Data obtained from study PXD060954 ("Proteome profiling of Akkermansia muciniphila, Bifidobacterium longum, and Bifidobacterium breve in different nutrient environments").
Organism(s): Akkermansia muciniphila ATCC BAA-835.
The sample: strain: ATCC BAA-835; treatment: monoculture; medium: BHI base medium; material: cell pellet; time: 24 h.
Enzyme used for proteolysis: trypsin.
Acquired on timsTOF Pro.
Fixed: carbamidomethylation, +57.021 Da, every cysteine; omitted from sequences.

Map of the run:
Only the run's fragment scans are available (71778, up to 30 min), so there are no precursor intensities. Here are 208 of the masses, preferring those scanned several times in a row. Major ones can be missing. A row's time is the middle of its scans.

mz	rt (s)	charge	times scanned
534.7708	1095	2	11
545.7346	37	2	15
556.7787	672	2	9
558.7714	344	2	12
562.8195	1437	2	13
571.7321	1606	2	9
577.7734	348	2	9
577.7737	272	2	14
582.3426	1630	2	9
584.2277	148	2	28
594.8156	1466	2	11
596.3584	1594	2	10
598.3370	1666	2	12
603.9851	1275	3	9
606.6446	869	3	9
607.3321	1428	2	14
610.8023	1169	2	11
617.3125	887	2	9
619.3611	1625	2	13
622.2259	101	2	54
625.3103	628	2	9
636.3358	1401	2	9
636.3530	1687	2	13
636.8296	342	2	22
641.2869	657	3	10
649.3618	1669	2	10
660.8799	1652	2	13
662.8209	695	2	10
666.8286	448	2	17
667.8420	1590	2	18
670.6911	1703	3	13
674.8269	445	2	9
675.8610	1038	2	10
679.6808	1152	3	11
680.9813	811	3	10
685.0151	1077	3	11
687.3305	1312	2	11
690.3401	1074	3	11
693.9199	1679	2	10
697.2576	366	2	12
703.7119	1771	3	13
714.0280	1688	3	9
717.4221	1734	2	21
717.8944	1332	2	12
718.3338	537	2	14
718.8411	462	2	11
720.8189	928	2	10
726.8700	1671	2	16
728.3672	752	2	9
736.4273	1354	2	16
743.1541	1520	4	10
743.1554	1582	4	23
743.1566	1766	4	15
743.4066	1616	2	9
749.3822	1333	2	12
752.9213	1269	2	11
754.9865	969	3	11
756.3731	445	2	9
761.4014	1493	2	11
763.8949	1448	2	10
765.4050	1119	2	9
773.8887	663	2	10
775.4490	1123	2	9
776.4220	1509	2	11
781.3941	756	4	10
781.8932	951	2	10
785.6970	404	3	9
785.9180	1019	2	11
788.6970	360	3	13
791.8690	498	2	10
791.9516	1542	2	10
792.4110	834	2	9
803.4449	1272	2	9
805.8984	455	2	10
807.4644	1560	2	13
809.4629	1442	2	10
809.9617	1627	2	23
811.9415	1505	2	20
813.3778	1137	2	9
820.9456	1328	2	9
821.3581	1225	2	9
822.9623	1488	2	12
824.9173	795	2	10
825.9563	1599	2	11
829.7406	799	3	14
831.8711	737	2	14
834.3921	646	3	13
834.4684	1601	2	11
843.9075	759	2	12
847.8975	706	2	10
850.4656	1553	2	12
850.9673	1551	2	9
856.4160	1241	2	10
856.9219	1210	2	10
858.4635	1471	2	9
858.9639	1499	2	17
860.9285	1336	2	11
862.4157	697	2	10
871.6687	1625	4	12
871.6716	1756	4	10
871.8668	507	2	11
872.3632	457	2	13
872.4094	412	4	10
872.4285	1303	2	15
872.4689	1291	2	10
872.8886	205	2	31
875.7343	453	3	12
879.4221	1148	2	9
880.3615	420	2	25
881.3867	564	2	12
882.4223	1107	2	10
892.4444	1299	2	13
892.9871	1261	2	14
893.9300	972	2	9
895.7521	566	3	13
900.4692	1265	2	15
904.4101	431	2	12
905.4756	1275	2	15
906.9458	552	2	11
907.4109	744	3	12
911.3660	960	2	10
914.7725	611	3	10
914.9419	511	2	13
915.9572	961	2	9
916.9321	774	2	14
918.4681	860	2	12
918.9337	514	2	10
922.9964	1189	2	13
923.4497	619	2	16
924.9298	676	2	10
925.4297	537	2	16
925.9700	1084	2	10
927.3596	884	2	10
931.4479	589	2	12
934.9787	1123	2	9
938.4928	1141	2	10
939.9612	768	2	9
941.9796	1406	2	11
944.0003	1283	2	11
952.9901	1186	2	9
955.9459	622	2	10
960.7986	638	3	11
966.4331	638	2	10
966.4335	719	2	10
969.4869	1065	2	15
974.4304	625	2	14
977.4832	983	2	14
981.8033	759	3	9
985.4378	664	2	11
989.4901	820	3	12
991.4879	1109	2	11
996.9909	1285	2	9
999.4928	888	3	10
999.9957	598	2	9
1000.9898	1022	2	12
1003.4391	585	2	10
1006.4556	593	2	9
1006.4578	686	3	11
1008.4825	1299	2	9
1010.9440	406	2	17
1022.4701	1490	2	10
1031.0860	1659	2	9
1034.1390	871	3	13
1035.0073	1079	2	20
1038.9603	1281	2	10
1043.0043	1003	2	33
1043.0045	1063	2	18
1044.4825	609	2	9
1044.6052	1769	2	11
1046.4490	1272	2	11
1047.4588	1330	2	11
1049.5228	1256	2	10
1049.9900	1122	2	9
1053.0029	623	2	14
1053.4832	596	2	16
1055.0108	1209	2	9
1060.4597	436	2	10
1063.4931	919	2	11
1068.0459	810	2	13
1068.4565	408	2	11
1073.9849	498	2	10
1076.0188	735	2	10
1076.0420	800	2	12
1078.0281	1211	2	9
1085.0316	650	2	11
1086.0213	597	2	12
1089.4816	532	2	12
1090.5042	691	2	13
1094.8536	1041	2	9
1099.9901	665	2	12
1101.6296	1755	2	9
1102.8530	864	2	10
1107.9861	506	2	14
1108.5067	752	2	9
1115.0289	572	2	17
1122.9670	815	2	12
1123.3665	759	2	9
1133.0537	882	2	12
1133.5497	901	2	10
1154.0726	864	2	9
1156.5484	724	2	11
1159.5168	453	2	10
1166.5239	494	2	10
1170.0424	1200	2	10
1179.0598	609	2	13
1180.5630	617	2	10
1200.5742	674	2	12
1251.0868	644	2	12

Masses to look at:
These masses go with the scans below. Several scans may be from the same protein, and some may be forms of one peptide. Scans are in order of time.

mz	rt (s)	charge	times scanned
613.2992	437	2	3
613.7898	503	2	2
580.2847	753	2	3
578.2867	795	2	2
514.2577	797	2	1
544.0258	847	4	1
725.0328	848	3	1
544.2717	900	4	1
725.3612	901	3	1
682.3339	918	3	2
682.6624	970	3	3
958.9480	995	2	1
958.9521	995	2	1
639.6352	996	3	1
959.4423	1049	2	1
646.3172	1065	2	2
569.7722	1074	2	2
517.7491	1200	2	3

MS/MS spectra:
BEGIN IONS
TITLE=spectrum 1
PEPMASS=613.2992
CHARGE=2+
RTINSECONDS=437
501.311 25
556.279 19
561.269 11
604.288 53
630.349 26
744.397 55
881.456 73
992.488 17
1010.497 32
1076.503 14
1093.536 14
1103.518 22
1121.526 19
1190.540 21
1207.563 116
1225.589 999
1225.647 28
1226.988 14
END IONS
Fragment matches:
m/z 501.311: y5
m/z 630.349: y6
m/z 744.397: y7
m/z 881.456: y8
m/z 1010.497: y9
m/z 556.279: y10²⁺
m/z 992.488: y9-H2O
m/z 1093.536: y10-H2O
m/z 604.288: parent-H2O²⁺
m/z 1225.589: parent
Proposed sequence: NTEHNEAAALR
Confidence: high
Source protein: DUF488 domain-containing protein (Amuc_0089, B2ULP0)

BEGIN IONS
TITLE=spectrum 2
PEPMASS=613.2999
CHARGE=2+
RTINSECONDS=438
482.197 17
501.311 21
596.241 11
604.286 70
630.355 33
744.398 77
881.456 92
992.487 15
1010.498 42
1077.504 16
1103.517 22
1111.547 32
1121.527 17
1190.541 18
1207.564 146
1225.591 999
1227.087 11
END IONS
Same precursor as scan 1 and at about the same time. The peaks in common include scan 1's y5, y6, y7, y8 and y9.
Fragment matches:
m/z 501.311: y5
m/z 630.355: y6
m/z 744.398: y7
m/z 881.456: y8
m/z 1010.498: y9
m/z 1111.547: y10
m/z 482.197: b4
m/z 596.241: b5
m/z 992.487: y9-H2O
m/z 1225.591: parent
Proposed sequence: NTEHNEAAALR
Confidence: high
Source protein: DUF488 domain-containing protein (Amuc_0089, B2ULP0)

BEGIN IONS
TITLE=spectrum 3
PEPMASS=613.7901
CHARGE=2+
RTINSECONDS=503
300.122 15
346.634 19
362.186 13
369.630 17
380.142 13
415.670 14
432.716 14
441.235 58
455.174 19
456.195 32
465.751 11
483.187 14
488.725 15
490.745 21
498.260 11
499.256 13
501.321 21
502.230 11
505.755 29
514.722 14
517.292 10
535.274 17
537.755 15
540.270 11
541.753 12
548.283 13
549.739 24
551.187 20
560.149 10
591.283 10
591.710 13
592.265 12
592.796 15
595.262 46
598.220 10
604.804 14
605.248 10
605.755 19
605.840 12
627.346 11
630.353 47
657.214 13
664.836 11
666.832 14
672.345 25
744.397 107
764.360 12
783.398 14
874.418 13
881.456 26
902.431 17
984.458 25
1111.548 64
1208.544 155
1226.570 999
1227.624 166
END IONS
Against scan 2, this peptide measures about 0.98 Da heavier. The peaks in common include scan 2's y5, y6, y7, y8 and y10. Shifted by that mass: scan 2's b4 to 483.187.
Fragment matches:
m/z 501.321: y5
m/z 630.353: y6
m/z 744.397: y7
m/z 881.456: y8
m/z 441.235: y8²⁺
m/z 505.755: y9²⁺
m/z 1111.548: y10
m/z 483.187: b4
m/z 432.716: y8-NH3²⁺
m/z 1226.570: parent
Proposed sequence: N[Deamidated]TEHNEAAALR
Confidence: high
Source protein: DUF488 domain-containing protein (Amuc_0089, B2ULP0)

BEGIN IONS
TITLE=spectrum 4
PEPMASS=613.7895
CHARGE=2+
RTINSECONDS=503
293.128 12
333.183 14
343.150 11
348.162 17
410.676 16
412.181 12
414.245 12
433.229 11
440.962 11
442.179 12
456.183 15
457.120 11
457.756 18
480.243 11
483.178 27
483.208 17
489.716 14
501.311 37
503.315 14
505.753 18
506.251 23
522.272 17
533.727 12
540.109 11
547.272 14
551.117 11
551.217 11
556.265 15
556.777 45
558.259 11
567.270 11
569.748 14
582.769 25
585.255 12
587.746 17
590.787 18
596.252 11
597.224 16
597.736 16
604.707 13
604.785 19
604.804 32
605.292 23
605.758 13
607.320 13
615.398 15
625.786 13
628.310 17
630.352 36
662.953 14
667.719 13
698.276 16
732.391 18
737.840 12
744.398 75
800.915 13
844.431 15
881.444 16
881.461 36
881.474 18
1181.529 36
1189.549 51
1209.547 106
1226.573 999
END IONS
Fragment matches:
m/z 501.311: y5
m/z 630.352: y6
m/z 744.398: y7
m/z 881.461: y8
m/z 505.753: y9²⁺
m/z 483.178: b4
m/z 597.224: b5
m/z 547.272: y10-H2O²⁺
m/z 604.785: parent-H2O²⁺
m/z 1226.573: parent
m/z 506.251: y9²⁺ M+1
m/z 605.292: parent-H2O²⁺ M+1
Proposed sequence: N[Deamidated]TEHNEAAALR
Confidence: low
Source protein: DUF488 domain-containing protein (Amuc_0089, B2ULP0), if the peptide is right

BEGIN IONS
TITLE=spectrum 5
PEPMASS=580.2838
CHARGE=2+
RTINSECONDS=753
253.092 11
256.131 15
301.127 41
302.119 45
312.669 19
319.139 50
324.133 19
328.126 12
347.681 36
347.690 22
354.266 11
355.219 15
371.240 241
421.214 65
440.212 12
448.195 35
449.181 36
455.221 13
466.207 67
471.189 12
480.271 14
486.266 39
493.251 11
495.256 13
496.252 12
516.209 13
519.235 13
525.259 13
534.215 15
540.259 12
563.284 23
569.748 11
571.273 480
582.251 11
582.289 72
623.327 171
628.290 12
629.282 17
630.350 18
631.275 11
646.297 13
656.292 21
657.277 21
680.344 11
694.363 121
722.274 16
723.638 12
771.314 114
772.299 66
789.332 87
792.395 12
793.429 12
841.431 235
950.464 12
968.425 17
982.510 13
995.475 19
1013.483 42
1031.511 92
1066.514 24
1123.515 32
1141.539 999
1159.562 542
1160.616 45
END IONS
Fragment matches:
m/z 371.240: y3
m/z 486.266: y4
m/z 623.327: y5
m/z 694.363: y6
m/z 347.690: y6²⁺
m/z 841.431: y7
m/z 421.214: y7²⁺
m/z 1031.511: y8
m/z 319.139: b2
m/z 466.207: b3
m/z 789.332: b6
m/z 1013.483: y8-H2O
m/z 301.127: b2-H2O
m/z 448.195: b3-H2O
m/z 449.181: b3-NH3
m/z 519.235: b4-H2O
m/z 656.292: b5-H2O
m/z 657.277: b5-NH3
m/z 771.314: b6-H2O
m/z 772.299: b6-NH3
m/z 968.425: b8-NH3
m/z 571.273: parent-H2O²⁺
m/z 1159.562: parent
m/z 253.092: int. HD
Proposed sequence: QW[Trp->Kynurenin]FAHDPVR
Confidence: fairly high
Source protein: DUF488 domain-containing protein (Amuc_0089, B2ULP0)

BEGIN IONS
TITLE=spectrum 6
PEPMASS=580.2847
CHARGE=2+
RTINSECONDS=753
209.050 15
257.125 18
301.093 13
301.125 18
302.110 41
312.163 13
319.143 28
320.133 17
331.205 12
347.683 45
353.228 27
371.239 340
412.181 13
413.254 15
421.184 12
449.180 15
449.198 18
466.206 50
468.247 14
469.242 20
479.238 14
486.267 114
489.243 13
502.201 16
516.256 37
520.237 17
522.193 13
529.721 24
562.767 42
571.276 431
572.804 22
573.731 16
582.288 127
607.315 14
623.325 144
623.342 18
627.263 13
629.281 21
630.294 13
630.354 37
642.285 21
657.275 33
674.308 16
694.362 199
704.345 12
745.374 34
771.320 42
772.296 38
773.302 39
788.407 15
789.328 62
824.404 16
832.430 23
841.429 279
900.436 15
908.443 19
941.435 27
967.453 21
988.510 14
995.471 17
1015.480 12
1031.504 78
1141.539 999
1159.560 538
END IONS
The same precursor as scan 5 and at about the same time. The peaks in common include scan 5's b6, y3, y4, y5, y6, y6²⁺, y7 and y8.
Fragment matches:
m/z 371.239: y3
m/z 486.267: y4
m/z 623.325: y5
m/z 312.163: y5²⁺
m/z 694.362: y6
m/z 347.683: y6²⁺
m/z 841.429: y7
m/z 1031.504: y8
m/z 516.256: y8²⁺
m/z 319.143: b2
m/z 466.206: b3
m/z 674.308: b5
m/z 789.328: b6
m/z 353.228: y3-H2O
m/z 469.242: y4-NH3
m/z 824.404: y7-NH3
m/z 301.125: b2-H2O
m/z 302.110: b2-NH3
m/z 449.180: b3-NH3
m/z 657.275: b5-NH3
m/z 771.320: b6-H2O
m/z 772.296: b6-NH3
m/z 571.276: parent-H2O²⁺
m/z 1159.560: parent
m/z 421.184: int. AHDP
Proposed sequence: QW[Trp->Kynurenin]FAHDPVR
Confidence: fairly high
Source protein: DUF488 domain-containing protein (Amuc_0089, B2ULP0)

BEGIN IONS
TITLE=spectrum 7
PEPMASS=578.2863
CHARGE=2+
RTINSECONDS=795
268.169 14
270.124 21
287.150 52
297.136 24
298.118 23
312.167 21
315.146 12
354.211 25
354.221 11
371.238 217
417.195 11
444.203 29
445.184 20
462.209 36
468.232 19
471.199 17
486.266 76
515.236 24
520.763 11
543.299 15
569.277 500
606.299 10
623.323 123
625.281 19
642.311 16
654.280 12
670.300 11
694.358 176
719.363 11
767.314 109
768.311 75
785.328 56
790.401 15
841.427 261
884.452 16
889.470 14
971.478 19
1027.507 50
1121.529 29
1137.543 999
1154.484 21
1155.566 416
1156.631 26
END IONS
Relative to scan 5, the neutral mass is about 4.00 Da lighter. The peaks in common include scan 5's y3, y4, y5, y6 and y7. Moved by the same mass: that scan's b2 to 315.146, b3 to 462.209, b6 to 785.328, y8 to 1027.507.
Fragment matches:
m/z 371.238: y3
m/z 486.266: y4
m/z 623.323: y5
m/z 312.167: y5²⁺
m/z 694.358: y6
m/z 841.427: y7
m/z 1027.507: y8
m/z 315.146: b2
m/z 462.209: b3
m/z 670.300: b5
m/z 785.328: b6
m/z 354.211: y3-NH3
m/z 606.299: y5-NH3
m/z 297.136: b2-H2O
m/z 298.118: b2-NH3
m/z 444.203: b3-H2O
m/z 445.184: b3-NH3
m/z 515.236: b4-H2O
m/z 767.314: b6-H2O
m/z 768.311: b6-NH3
m/z 287.150: a2
m/z 642.311: a5
m/z 569.277: parent-H2O²⁺
m/z 1155.566: parent
m/z 471.199: int. FAHD
Proposed sequence: QWFAHDPVR
Confidence: high
Source protein: DUF488 domain-containing protein (Amuc_0089, B2ULP0)

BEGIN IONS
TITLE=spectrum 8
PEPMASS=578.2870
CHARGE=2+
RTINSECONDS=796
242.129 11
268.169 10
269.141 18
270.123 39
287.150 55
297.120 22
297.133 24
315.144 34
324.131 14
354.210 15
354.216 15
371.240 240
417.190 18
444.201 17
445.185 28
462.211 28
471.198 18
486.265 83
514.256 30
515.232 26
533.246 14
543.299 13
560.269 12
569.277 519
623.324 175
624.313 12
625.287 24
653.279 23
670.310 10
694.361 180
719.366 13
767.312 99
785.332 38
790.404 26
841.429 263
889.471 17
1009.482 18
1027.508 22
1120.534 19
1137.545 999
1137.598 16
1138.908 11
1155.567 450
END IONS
The same precursor as scan 7 and at about the same time. Shared peaks include that scan's b5, b6, y3, y4, y5, y6, y7 and y8.
Fragment matches:
m/z 371.240: y3
m/z 486.265: y4
m/z 623.324: y5
m/z 694.361: y6
m/z 841.429: y7
m/z 1027.508: y8
m/z 514.256: y8²⁺
m/z 315.144: b2
m/z 462.211: b3
m/z 533.246: b4
m/z 670.310: b5
m/z 785.332: b6
m/z 354.216: y3-NH3
m/z 297.133: b2-H2O
m/z 444.201: b3-H2O
m/z 445.185: b3-NH3
m/z 653.279: b5-NH3
m/z 287.150: a2
m/z 569.277: parent-H2O²⁺
m/z 1155.567: parent
m/z 324.131: int. AHD
m/z 471.198: int. FAHD
Proposed sequence: QWFAHDPVR
Confidence: high
Source protein: DUF488 domain-containing protein (Amuc_0089, B2ULP0)

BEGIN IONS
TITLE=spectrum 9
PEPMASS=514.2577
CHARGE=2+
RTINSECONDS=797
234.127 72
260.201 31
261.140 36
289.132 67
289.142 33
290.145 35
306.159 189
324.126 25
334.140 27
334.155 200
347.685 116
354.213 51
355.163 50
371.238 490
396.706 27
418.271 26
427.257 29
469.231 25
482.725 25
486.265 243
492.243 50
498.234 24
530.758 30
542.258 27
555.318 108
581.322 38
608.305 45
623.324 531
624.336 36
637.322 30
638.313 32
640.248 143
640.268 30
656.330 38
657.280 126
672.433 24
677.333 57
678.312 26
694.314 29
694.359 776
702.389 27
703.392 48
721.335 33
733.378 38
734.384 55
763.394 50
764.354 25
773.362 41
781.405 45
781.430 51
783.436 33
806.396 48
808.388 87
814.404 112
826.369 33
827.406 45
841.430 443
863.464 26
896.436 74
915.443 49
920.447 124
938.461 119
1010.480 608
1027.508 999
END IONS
Compared with scan 7, the neutral mass is about 128.06 Da lighter. Shared peaks include scan 7's y3, y4, y5, y6 and y7. Moved by the same mass: that scan's b3 to 334.155 (b2 here), b6 to 657.280 (b5 here).
Fragment matches:
m/z 371.238: y3
m/z 486.265: y4
m/z 623.324: y5
m/z 694.359: y6
m/z 347.685: y6²⁺
m/z 841.430: y7
m/z 334.155: b2
m/z 542.258: b4
m/z 657.280: b5
m/z 354.213: y3-NH3
m/z 677.333: y6-NH3
m/z 306.159: a2
m/z 1027.508: parent
Proposed sequence: WFAHDPVR
Confidence: high
Source protein: DUF488 domain-containing protein (Amuc_0089, B2ULP0)

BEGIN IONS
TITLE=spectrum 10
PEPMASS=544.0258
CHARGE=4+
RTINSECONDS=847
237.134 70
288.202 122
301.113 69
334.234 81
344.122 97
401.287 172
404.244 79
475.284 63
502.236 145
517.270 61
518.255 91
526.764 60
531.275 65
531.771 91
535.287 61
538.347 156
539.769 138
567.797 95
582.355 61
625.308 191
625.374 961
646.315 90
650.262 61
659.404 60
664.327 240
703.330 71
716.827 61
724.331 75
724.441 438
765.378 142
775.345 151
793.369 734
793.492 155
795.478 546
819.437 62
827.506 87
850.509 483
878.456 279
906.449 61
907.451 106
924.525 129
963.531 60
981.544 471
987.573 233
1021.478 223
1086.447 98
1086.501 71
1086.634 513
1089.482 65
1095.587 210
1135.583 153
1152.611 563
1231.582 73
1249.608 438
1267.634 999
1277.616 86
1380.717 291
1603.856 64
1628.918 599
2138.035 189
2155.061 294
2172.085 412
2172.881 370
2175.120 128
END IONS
Fragment matches:
m/z 288.202: y2
m/z 401.287: y3
m/z 538.347: y4
m/z 625.374: y5
m/z 724.441: y6
m/z 795.478: y7
m/z 924.525: y8
m/z 981.544: y9
m/z 1095.587: y10
m/z 1152.611: y11
m/z 1267.634: y12
m/z 1380.717: y13
m/z 535.287: b4
m/z 664.327: b5
m/z 793.369: b6
m/z 906.449: b7
m/z 1021.478: b8
m/z 963.531: y9-H2O
m/z 1135.583: y11-NH3
m/z 567.797: y11-H2O²⁺
m/z 1249.608: y12-H2O
m/z 625.308: y12-H2O²⁺
m/z 517.270: b4-H2O
m/z 518.255: b4-NH3
m/z 646.315: b5-H2O
m/z 502.236: b8-H2O²⁺
m/z 765.378: a6
m/z 878.456: a7
m/z 539.769: parent-NH3⁴⁺
m/z 301.113: int. NGE
Proposed sequence: KKYDEELDGNGEAVSHLLR
Confidence: high
Source protein: DUF488 domain-containing protein (Amuc_0089, B2ULP0)

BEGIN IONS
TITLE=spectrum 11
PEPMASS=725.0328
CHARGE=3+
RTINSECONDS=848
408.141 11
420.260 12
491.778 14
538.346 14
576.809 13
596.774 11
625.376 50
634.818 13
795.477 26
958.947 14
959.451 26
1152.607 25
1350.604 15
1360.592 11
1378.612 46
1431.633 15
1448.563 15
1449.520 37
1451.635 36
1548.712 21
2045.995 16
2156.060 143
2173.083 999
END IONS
Same neutral mass as scan 10, at another charge and at about the same time. Recurring here: that scan's y4, y5, y7 and y11.
Fragment matches:
m/z 538.346: y4
m/z 625.376: y5
m/z 795.477: y7
m/z 1152.607: y11
m/z 576.809: y11²⁺
m/z 958.947: y17²⁺
m/z 420.260: b3
m/z 596.774: b10²⁺
m/z 1378.612: b12
m/z 1548.712: b14
m/z 1360.592: b12-H2O
m/z 1431.633: b13-H2O
m/z 2173.083: parent
m/z 959.451: y17²⁺ M+1
Proposed sequence: KKYDEELDGNGEAVSHLLR
Confidence: fairly high
Source protein: DUF488 domain-containing protein (Amuc_0089, B2ULP0)

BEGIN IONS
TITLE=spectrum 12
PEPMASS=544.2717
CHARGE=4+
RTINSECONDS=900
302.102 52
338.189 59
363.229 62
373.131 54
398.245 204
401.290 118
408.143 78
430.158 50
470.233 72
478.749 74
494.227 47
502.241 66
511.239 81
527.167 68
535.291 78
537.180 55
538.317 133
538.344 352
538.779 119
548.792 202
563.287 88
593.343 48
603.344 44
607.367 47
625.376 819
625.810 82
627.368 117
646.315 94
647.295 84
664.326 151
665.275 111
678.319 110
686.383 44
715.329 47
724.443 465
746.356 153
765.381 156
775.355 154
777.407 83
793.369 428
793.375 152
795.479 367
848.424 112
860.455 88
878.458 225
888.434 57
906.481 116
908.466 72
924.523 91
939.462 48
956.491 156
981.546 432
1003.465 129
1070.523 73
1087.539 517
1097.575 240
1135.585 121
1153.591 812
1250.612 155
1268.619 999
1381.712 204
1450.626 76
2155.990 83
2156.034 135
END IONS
Compared with scan 11, the neutral mass is about 0.98 Da heavier. Recurring here: scan 11's y4, y5 and y7. Shifted by that mass: scan 11's y11 to 1153.591.
Fragment matches:
m/z 401.290: y3
m/z 538.344: y4
m/z 625.376: y5
m/z 724.443: y6
m/z 795.479: y7
m/z 398.245: y7²⁺
m/z 924.523: y8
m/z 981.546: y9
m/z 548.792: y10²⁺
m/z 1153.591: y11
m/z 1268.619: y12
m/z 1381.712: y13
m/z 535.291: b4
m/z 664.326: b5
m/z 793.375: b6
m/z 511.239: b8²⁺
m/z 1450.626: b13
m/z 775.355: b14²⁺
m/z 607.367: y5-H2O
m/z 1135.585: y11-H2O
m/z 1250.612: y12-H2O
m/z 625.810: y12-H2O²⁺
m/z 646.315: b5-H2O
m/z 647.295: b5-NH3
m/z 888.434: b7-H2O
m/z 1003.465: b8-H2O
m/z 502.241: b8-H2O²⁺
m/z 765.381: a6
m/z 1087.539: parent²⁺
m/z 537.180: int. YDEE
Proposed sequence: KKYDEELDGN[Deamidated]GEAVSHLLR
Confidence: high
Source protein: DUF488 domain-containing protein (Amuc_0089, B2ULP0)

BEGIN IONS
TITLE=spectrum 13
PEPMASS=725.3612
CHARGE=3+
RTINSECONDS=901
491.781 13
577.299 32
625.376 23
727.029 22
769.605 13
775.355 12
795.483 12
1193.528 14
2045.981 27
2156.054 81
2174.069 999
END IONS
Same neutral mass as scan 12, at another charge and at about the same time. The peaks in common include scan 12's b14²⁺, y5 and y7.
Fragment matches:
m/z 625.376: y5
m/z 795.483: y7
m/z 577.299: y11²⁺
m/z 2045.981: y18
m/z 1193.528: b10
m/z 775.355: b14²⁺
m/z 2174.069: parent
Proposed sequence: KKYDEELDGN[Deamidated]GEAVSHLLR
Confidence: fairly high
Source protein: DUF488 domain-containing protein (Amuc_0089, B2ULP0)

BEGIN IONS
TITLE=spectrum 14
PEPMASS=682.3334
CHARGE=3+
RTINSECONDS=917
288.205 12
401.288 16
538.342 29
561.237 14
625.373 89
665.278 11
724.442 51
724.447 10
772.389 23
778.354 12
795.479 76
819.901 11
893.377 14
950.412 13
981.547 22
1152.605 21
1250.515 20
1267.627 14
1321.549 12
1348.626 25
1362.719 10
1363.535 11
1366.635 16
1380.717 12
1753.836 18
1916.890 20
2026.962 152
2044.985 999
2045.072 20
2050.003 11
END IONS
Compared with scan 10, the neutral mass is about 128.10 Da lighter. Shared peaks include scan 10's y4, y5, y6, y7, y9, y11, y12 and y13. Moved by the same mass: scan 10's b6 to 665.278 (b5 here), b7 to 778.354 (b6 here), b8 to 893.377 (b7 here).
Fragment matches:
m/z 288.205: y2
m/z 401.288: y3
m/z 538.342: y4
m/z 625.373: y5
m/z 724.447: y6
m/z 795.479: y7
m/z 981.547: y9
m/z 1152.605: y11
m/z 1267.627: y12
m/z 1380.717: y13
m/z 819.901: y15²⁺
m/z 1753.836: y16
m/z 1916.890: y17
m/z 665.278: b5
m/z 778.354: b6
m/z 893.377: b7
m/z 950.412: b8
m/z 561.237: b10²⁺
m/z 1250.515: b11
m/z 1321.549: b12
m/z 1362.719: y13-H2O
m/z 2044.985: parent
Proposed sequence: KYDEELDGNGEAVSHLLR
Confidence: high
Source protein: DUF488 domain-containing protein (Amuc_0089, B2ULP0)

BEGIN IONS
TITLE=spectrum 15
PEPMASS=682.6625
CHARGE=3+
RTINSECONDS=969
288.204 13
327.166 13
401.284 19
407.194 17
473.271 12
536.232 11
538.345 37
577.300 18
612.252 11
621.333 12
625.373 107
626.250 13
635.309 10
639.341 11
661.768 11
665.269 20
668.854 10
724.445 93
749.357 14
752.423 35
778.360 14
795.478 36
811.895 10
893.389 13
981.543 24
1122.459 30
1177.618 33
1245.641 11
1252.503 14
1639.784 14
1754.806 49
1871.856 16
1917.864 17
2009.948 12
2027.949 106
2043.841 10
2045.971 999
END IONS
Relative to scan 14, this peptide measures about 0.99 Da heavier. Recurring here: scan 14's b7, y2, y3, y4, y5, y6, y7 and y9. Moved by the same mass: scan 14's y16 to 1754.806, y17 to 1917.864.
Fragment matches:
m/z 288.204: y2
m/z 401.284: y3
m/z 538.345: y4
m/z 625.373: y5
m/z 724.445: y6
m/z 795.478: y7
m/z 981.543: y9
m/z 577.300: y11²⁺
m/z 1639.784: y15
m/z 1754.806: y16
m/z 1917.864: y17
m/z 407.194: b3
m/z 536.232: b4
m/z 665.269: b5
m/z 778.360: b6
m/z 893.389: b7
m/z 1122.459: b10
m/z 626.250: b11²⁺
m/z 661.768: b12²⁺
m/z 1871.856: b17
m/z 811.895: y15-NH3²⁺
m/z 2045.971: parent
Proposed sequence: KYDEELDGN[Deamidated]GEAVSHLLR
Confidence: fairly high
Source protein: DUF488 domain-containing protein (Amuc_0089, B2ULP0)

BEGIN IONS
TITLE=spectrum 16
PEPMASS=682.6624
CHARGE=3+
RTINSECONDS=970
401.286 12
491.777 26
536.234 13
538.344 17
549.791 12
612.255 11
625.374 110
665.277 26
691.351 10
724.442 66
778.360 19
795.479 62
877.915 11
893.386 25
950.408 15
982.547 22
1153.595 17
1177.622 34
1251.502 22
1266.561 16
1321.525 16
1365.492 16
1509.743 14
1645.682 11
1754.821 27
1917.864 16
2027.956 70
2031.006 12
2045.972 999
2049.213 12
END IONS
Same precursor as scan 15 and at about the same time. Shared peaks include scan 15's b7, y3, y4, y5, y6, y7, y16 and y17.
Fragment matches:
m/z 401.286: y3
m/z 538.344: y4
m/z 625.374: y5
m/z 724.442: y6
m/z 795.479: y7
m/z 1153.595: y11
m/z 691.351: y13²⁺
m/z 1754.821: y16
m/z 877.915: y16²⁺
m/z 1917.864: y17
m/z 536.234: b4
m/z 665.277: b5
m/z 778.360: b6
m/z 893.386: b7
m/z 950.408: b8
m/z 1251.502: b11
m/z 1645.682: b15
m/z 2045.972: parent
Proposed sequence: KYDEELDGN[Deamidated]GEAVSHLLR
Confidence: fairly high
Source protein: DUF488 domain-containing protein (Amuc_0089, B2ULP0)

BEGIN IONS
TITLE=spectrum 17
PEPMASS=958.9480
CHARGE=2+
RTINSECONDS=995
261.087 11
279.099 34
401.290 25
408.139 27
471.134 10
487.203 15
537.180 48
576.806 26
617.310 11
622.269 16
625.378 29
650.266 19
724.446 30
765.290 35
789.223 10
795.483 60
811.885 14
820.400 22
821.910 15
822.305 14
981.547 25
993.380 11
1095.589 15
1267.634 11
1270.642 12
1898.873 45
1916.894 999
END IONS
Compared with scan 14, this peptide measures about 128.10 Da lighter. Shared peaks include scan 14's y3, y5, y6, y7, y9 and y12. Shifted by that mass: scan 14's b5 to 537.180 (b4 here), b6 to 650.266 (b5 here), b7 to 765.290 (b6 here), b8 to 822.305 (b7 here).
Fragment matches:
m/z 401.290: y3
m/z 625.378: y5
m/z 724.446: y6
m/z 795.483: y7
m/z 981.547: y9
m/z 1095.589: y10
m/z 576.806: y11²⁺
m/z 1267.634: y12
m/z 279.099: b2
m/z 408.139: b3
m/z 537.180: b4
m/z 650.266: b5
m/z 765.290: b6
m/z 822.305: b7
m/z 993.380: b9
m/z 261.087: b2-H2O
m/z 622.269: a5
m/z 1916.894: parent
m/z 487.203: int. DEEL
Proposed sequence: YDEELDGNGEAVSHLLR
Confidence: high
Source protein: DUF488 domain-containing protein (Amuc_0089, B2ULP0)

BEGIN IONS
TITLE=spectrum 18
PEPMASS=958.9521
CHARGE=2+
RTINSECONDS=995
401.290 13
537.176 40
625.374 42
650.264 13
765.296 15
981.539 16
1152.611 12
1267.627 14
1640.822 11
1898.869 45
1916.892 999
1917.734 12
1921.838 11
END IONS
Same precursor as scan 17 and at about the same time. Shared peaks include that scan's b4, b5, b6, y3, y5, y9 and y12.
Fragment matches:
m/z 401.290: y3
m/z 625.374: y5
m/z 981.539: y9
m/z 1152.611: y11
m/z 1267.627: y12
m/z 537.176: b4
m/z 650.264: b5
m/z 765.296: b6
m/z 1916.892: parent
Proposed sequence: YDEELDGNGEAVSHLLR
Confidence: fairly high
Source protein: DUF488 domain-containing protein (Amuc_0089, B2ULP0)

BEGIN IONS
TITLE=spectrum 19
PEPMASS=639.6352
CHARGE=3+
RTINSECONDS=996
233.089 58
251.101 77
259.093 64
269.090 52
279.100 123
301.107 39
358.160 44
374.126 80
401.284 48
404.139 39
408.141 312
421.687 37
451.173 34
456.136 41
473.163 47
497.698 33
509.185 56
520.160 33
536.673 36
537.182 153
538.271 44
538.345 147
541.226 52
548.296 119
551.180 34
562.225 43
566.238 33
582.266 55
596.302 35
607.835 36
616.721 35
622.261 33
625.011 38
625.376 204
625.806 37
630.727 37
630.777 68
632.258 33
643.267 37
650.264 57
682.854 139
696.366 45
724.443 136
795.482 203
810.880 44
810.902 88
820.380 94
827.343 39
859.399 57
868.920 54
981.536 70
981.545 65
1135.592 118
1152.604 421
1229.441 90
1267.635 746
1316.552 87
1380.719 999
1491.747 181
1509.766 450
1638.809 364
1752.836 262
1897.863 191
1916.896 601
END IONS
Same neutral mass as scan 17, in a different charge state and at about the same time. Shared peaks include scan 17's b4, b5, y3, y5, y6, y7, y9 and y12.
Fragment matches:
m/z 401.284: y3
m/z 538.345: y4
m/z 625.376: y5
m/z 724.443: y6
m/z 795.482: y7
m/z 981.545: y9
m/z 548.296: y10²⁺
m/z 1152.604: y11
m/z 1267.635: y12
m/z 1380.719: y13
m/z 1509.766: y14
m/z 1638.809: y15
m/z 279.100: b2
m/z 408.141: b3
m/z 537.182: b4
m/z 650.264: b5
m/z 1135.592: y11-NH3
m/z 625.806: y12-NH3²⁺
m/z 1491.747: y14-H2O
m/z 810.902: y15-H2O²⁺
m/z 632.258: b5-H2O
m/z 251.101: a2
m/z 509.185: a4
m/z 1916.896: parent
m/z 259.093: int. EE
m/z 358.160: int. ELD
Proposed sequence: YDEELDGNGEAVSHLLR
Confidence: high
Source protein: DUF488 domain-containing protein (Amuc_0089, B2ULP0)

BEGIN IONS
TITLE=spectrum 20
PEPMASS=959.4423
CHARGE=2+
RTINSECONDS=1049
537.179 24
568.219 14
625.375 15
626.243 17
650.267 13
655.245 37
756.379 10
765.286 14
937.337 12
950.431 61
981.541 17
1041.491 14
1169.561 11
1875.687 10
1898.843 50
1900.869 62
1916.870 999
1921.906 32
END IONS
Against scan 18, this peptide measures about 0.98 Da heavier. Recurring here: scan 18's b4, b5, b6, y5 and y9.
Fragment matches:
m/z 625.375: y5
m/z 981.541: y9
m/z 537.179: b4
m/z 650.267: b5
m/z 765.286: b6
m/z 937.337: b8
m/z 950.431: parent-H2O²⁺
Proposed sequence: YDEELDGN[Deamidated]GEAVSHLLR
Confidence: fairly high
Source protein: DUF488 domain-containing protein (Amuc_0089, B2ULP0)

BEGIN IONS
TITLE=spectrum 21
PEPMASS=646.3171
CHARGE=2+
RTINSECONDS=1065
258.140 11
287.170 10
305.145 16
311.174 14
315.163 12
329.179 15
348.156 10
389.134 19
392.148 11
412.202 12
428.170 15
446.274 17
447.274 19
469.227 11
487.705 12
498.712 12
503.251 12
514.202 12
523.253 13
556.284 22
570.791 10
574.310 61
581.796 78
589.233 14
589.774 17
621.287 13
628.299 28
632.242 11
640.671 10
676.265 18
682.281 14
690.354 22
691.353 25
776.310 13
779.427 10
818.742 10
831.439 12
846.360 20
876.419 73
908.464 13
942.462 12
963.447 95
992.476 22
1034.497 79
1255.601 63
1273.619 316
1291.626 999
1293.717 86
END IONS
Fragment matches:
m/z 446.274: y3
m/z 690.354: y5
m/z 876.419: y6
m/z 963.447: y7
m/z 1034.497: y8
m/z 581.796: y9²⁺
m/z 258.140: b2
m/z 329.179: b3
m/z 846.360: b7
m/z 311.174: b3-H2O
m/z 1291.626: parent
Proposed sequence: EKASWDEWLK
Confidence: high
Source protein: DUF488 domain-containing protein (Amuc_0089, B2ULP0)

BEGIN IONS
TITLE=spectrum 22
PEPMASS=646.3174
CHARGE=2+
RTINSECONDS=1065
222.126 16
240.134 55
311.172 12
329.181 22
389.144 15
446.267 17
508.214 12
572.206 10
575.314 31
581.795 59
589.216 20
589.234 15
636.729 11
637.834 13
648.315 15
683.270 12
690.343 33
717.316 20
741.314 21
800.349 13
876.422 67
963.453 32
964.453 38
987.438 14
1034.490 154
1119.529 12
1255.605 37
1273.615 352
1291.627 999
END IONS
The same precursor as scan 21 and at about the same time. Shared peaks include scan 21's b3, y5, y6, y7, y8 and y9²⁺.
Fragment matches:
m/z 575.314: y4
m/z 690.343: y5
m/z 876.422: y6
m/z 963.453: y7
m/z 1034.490: y8
m/z 581.795: y9²⁺
m/z 329.181: b3
m/z 717.316: b6
m/z 240.134: b2-H2O
m/z 311.172: b3-H2O
m/z 508.214: b8-NH3²⁺
m/z 1291.627: parent
m/z 389.144: int. SWD
m/z 964.453: y7 M+1
Proposed sequence: EKASWDEWLK
Confidence: high
Source protein: DUF488 domain-containing protein (Amuc_0089, B2ULP0)

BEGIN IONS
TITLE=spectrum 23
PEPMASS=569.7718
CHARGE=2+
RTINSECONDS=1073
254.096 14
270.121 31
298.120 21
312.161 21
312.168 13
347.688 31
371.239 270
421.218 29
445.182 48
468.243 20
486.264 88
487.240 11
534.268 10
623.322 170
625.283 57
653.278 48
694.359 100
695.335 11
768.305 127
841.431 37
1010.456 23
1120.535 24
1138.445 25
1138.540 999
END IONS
Compared with scan 7, the neutral mass is about 17.03 Da lighter. Recurring here: scan 7's y3, y4, y5, y5²⁺, y6 and y7. Shifted by that mass: that scan's b2 to 298.120, b3 to 445.182, b5 to 653.278, b6 to 768.305.
Fragment matches:
m/z 371.239: y3
m/z 486.264: y4
m/z 623.322: y5
m/z 312.168: y5²⁺
m/z 694.359: y6
m/z 347.688: y6²⁺
m/z 841.431: y7
m/z 421.218: y7²⁺
m/z 298.120: b2
m/z 445.182: b3
m/z 653.278: b5
m/z 768.305: b6
m/z 270.121: a2
m/z 625.283: a5
m/z 1138.540: parent
Proposed sequence: [Gln->pyro-Glu]-QWFAHDPVR
Confidence: high
Source protein: DUF488 domain-containing protein (Amuc_0089, B2ULP0)

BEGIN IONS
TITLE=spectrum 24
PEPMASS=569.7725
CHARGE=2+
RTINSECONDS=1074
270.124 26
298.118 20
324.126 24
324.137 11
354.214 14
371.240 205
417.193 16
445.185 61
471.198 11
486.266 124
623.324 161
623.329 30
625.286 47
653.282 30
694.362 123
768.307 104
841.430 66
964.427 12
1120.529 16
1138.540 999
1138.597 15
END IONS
Same precursor as scan 23 and at about the same time. Recurring here: that scan's b3, b5, b6, y3, y4, y5, y6 and y7.
Fragment matches:
m/z 371.240: y3
m/z 486.266: y4
m/z 623.324: y5
m/z 694.362: y6
m/z 841.430: y7
m/z 298.118: b2
m/z 445.185: b3
m/z 653.282: b5
m/z 768.307: b6
m/z 964.427: b8
m/z 354.214: y3-NH3
m/z 270.124: a2
m/z 417.193: a3
m/z 625.286: a5
m/z 1138.540: parent
m/z 471.198: int. FAHD
Proposed sequence: [Gln->pyro-Glu]-QWFAHDPVR
Confidence: high
Source protein: DUF488 domain-containing protein (Amuc_0089, B2ULP0)

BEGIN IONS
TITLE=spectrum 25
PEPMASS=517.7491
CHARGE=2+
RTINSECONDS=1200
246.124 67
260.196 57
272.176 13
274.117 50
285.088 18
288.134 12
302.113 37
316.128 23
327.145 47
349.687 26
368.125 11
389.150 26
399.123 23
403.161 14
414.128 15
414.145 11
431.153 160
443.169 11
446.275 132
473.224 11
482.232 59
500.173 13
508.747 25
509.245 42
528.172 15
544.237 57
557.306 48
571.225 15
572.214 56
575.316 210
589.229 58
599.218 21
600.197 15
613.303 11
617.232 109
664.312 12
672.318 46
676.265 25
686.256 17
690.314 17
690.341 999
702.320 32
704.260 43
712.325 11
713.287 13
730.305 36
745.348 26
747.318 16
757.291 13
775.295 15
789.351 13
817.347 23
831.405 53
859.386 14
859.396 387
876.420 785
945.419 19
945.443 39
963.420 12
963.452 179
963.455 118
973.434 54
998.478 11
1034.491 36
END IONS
Compared with scan 21, the neutral mass is about 257.14 Da lighter. The peaks in common include that scan's y3, y5, y6 and y7. Moved by the same mass: that scan's b7 to 589.229 (b5 here).
Fragment matches:
m/z 260.196: y2
m/z 446.275: y3
m/z 575.316: y4
m/z 690.341: y5
m/z 876.420: y6
m/z 963.455: y7
m/z 482.232: y7²⁺
m/z 589.229: b5
m/z 775.295: b6
m/z 557.306: y4-H2O
m/z 859.396: y6-NH3
m/z 945.443: y7-H2O
m/z 473.224: y7-H2O²⁺
m/z 327.145: b3-H2O
m/z 571.225: b5-H2O
m/z 757.291: b6-H2O
m/z 508.747: parent-H2O²⁺
m/z 509.245: parent-NH3²⁺
m/z 1034.491: parent
m/z 246.124: int. SW-CO
m/z 274.117: int. SW
m/z 288.134: int. EW-CO
m/z 302.113: int. WD
m/z 316.128: int. EW
m/z 431.153: int. WDE
m/z 544.237: int. DEWL
m/z 617.232: int. WDEW
Proposed sequence: ASWDEWLK
Confidence: high
Source protein: DUF488 domain-containing protein (Amuc_0089, B2ULP0)

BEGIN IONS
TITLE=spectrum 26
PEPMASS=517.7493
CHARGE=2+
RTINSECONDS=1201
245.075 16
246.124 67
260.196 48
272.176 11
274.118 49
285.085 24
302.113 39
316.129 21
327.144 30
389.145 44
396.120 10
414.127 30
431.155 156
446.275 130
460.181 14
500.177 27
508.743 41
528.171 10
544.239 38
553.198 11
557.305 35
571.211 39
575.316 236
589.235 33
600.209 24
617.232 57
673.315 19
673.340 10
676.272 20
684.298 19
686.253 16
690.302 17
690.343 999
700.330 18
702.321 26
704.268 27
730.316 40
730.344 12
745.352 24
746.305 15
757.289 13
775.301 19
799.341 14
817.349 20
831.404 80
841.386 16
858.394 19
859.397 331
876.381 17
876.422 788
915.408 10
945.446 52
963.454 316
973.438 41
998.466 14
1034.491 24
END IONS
Same precursor as scan 25 and at about the same time. Shared peaks include that scan's b6, y2, y3, y4, y5, y6 and y7.
Fragment matches:
m/z 260.196: y2
m/z 446.275: y3
m/z 575.316: y4
m/z 690.343: y5
m/z 876.422: y6
m/z 963.454: y7
m/z 460.181: b4
m/z 775.301: b6
m/z 557.305: y4-H2O
m/z 673.315: y5-NH3
m/z 859.397: y6-NH3
m/z 945.446: y7-H2O
m/z 327.144: b3-H2O
m/z 571.211: b5-H2O
m/z 757.289: b6-H2O
m/z 508.743: parent-H2O²⁺
m/z 1034.491: parent
m/z 245.075: int. DE
m/z 246.124: int. SW-CO
m/z 274.118: int. SW
m/z 302.113: int. WD
m/z 316.129: int. EW
m/z 389.145: int. SWD
m/z 431.155: int. WDE
m/z 544.239: int. DEWL
m/z 617.232: int. WDEW
Proposed sequence: ASWDEWLK
Confidence: high
Source protein: DUF488 domain-containing protein (Amuc_0089, B2ULP0)

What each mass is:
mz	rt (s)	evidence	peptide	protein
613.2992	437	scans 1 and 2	NTEHNEAAALR	DUF488 domain-containing protein (B2ULP0)
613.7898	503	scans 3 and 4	N[Deamidated]TEHNEAAALR	DUF488 domain-containing protein (B2ULP0)
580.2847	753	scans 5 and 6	QW[Trp->Kynurenin]FAHDPVR	DUF488 domain-containing protein (B2ULP0)
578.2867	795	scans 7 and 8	QWFAHDPVR	DUF488 domain-containing protein (B2ULP0)
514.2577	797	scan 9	WFAHDPVR	DUF488 domain-containing protein (B2ULP0)
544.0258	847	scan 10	KKYDEELDGNGEAVSHLLR	DUF488 domain-containing protein (B2ULP0)
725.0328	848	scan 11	KKYDEELDGNGEAVSHLLR	DUF488 domain-containing protein (B2ULP0)
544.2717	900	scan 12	KKYDEELDGN[Deamidated]GEAVSHLLR	DUF488 domain-containing protein (B2ULP0)
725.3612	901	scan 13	KKYDEELDGN[Deamidated]GEAVSHLLR	DUF488 domain-containing protein (B2ULP0)
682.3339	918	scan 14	KYDEELDGNGEAVSHLLR	DUF488 domain-containing protein (B2ULP0)
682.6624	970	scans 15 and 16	KYDEELDGN[Deamidated]GEAVSHLLR	DUF488 domain-containing protein (B2ULP0)
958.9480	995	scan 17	YDEELDGNGEAVSHLLR	DUF488 domain-containing protein (B2ULP0)
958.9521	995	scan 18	YDEELDGNGEAVSHLLR	DUF488 domain-containing protein (B2ULP0)
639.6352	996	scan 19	YDEELDGNGEAVSHLLR	DUF488 domain-containing protein (B2ULP0)
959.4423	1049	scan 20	YDEELDGN[Deamidated]GEAVSHLLR	DUF488 domain-containing protein (B2ULP0)
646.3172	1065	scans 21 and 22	EKASWDEWLK	DUF488 domain-containing protein (B2ULP0)
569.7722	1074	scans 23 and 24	[Gln->pyro-Glu]-QWFAHDPVR	DUF488 domain-containing protein (B2ULP0)
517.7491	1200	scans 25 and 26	ASWDEWLK	DUF488 domain-containing protein (B2ULP0)

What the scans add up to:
- Scans 1, 2, 3, 5, 6, 7, 8, 9, 10, 11, 12, 13, 14, 15, 16, 17, 18, 19, 20, 21, 22, 23, 24, 25 and 26: 8 peptides of DUF488 domain-containing protein (Amuc_0089, B2ULP0). These scans cover residues 33-42, 52-60, 66-84 and 99-109 of its 118 residues. Scan 4 may belong here too.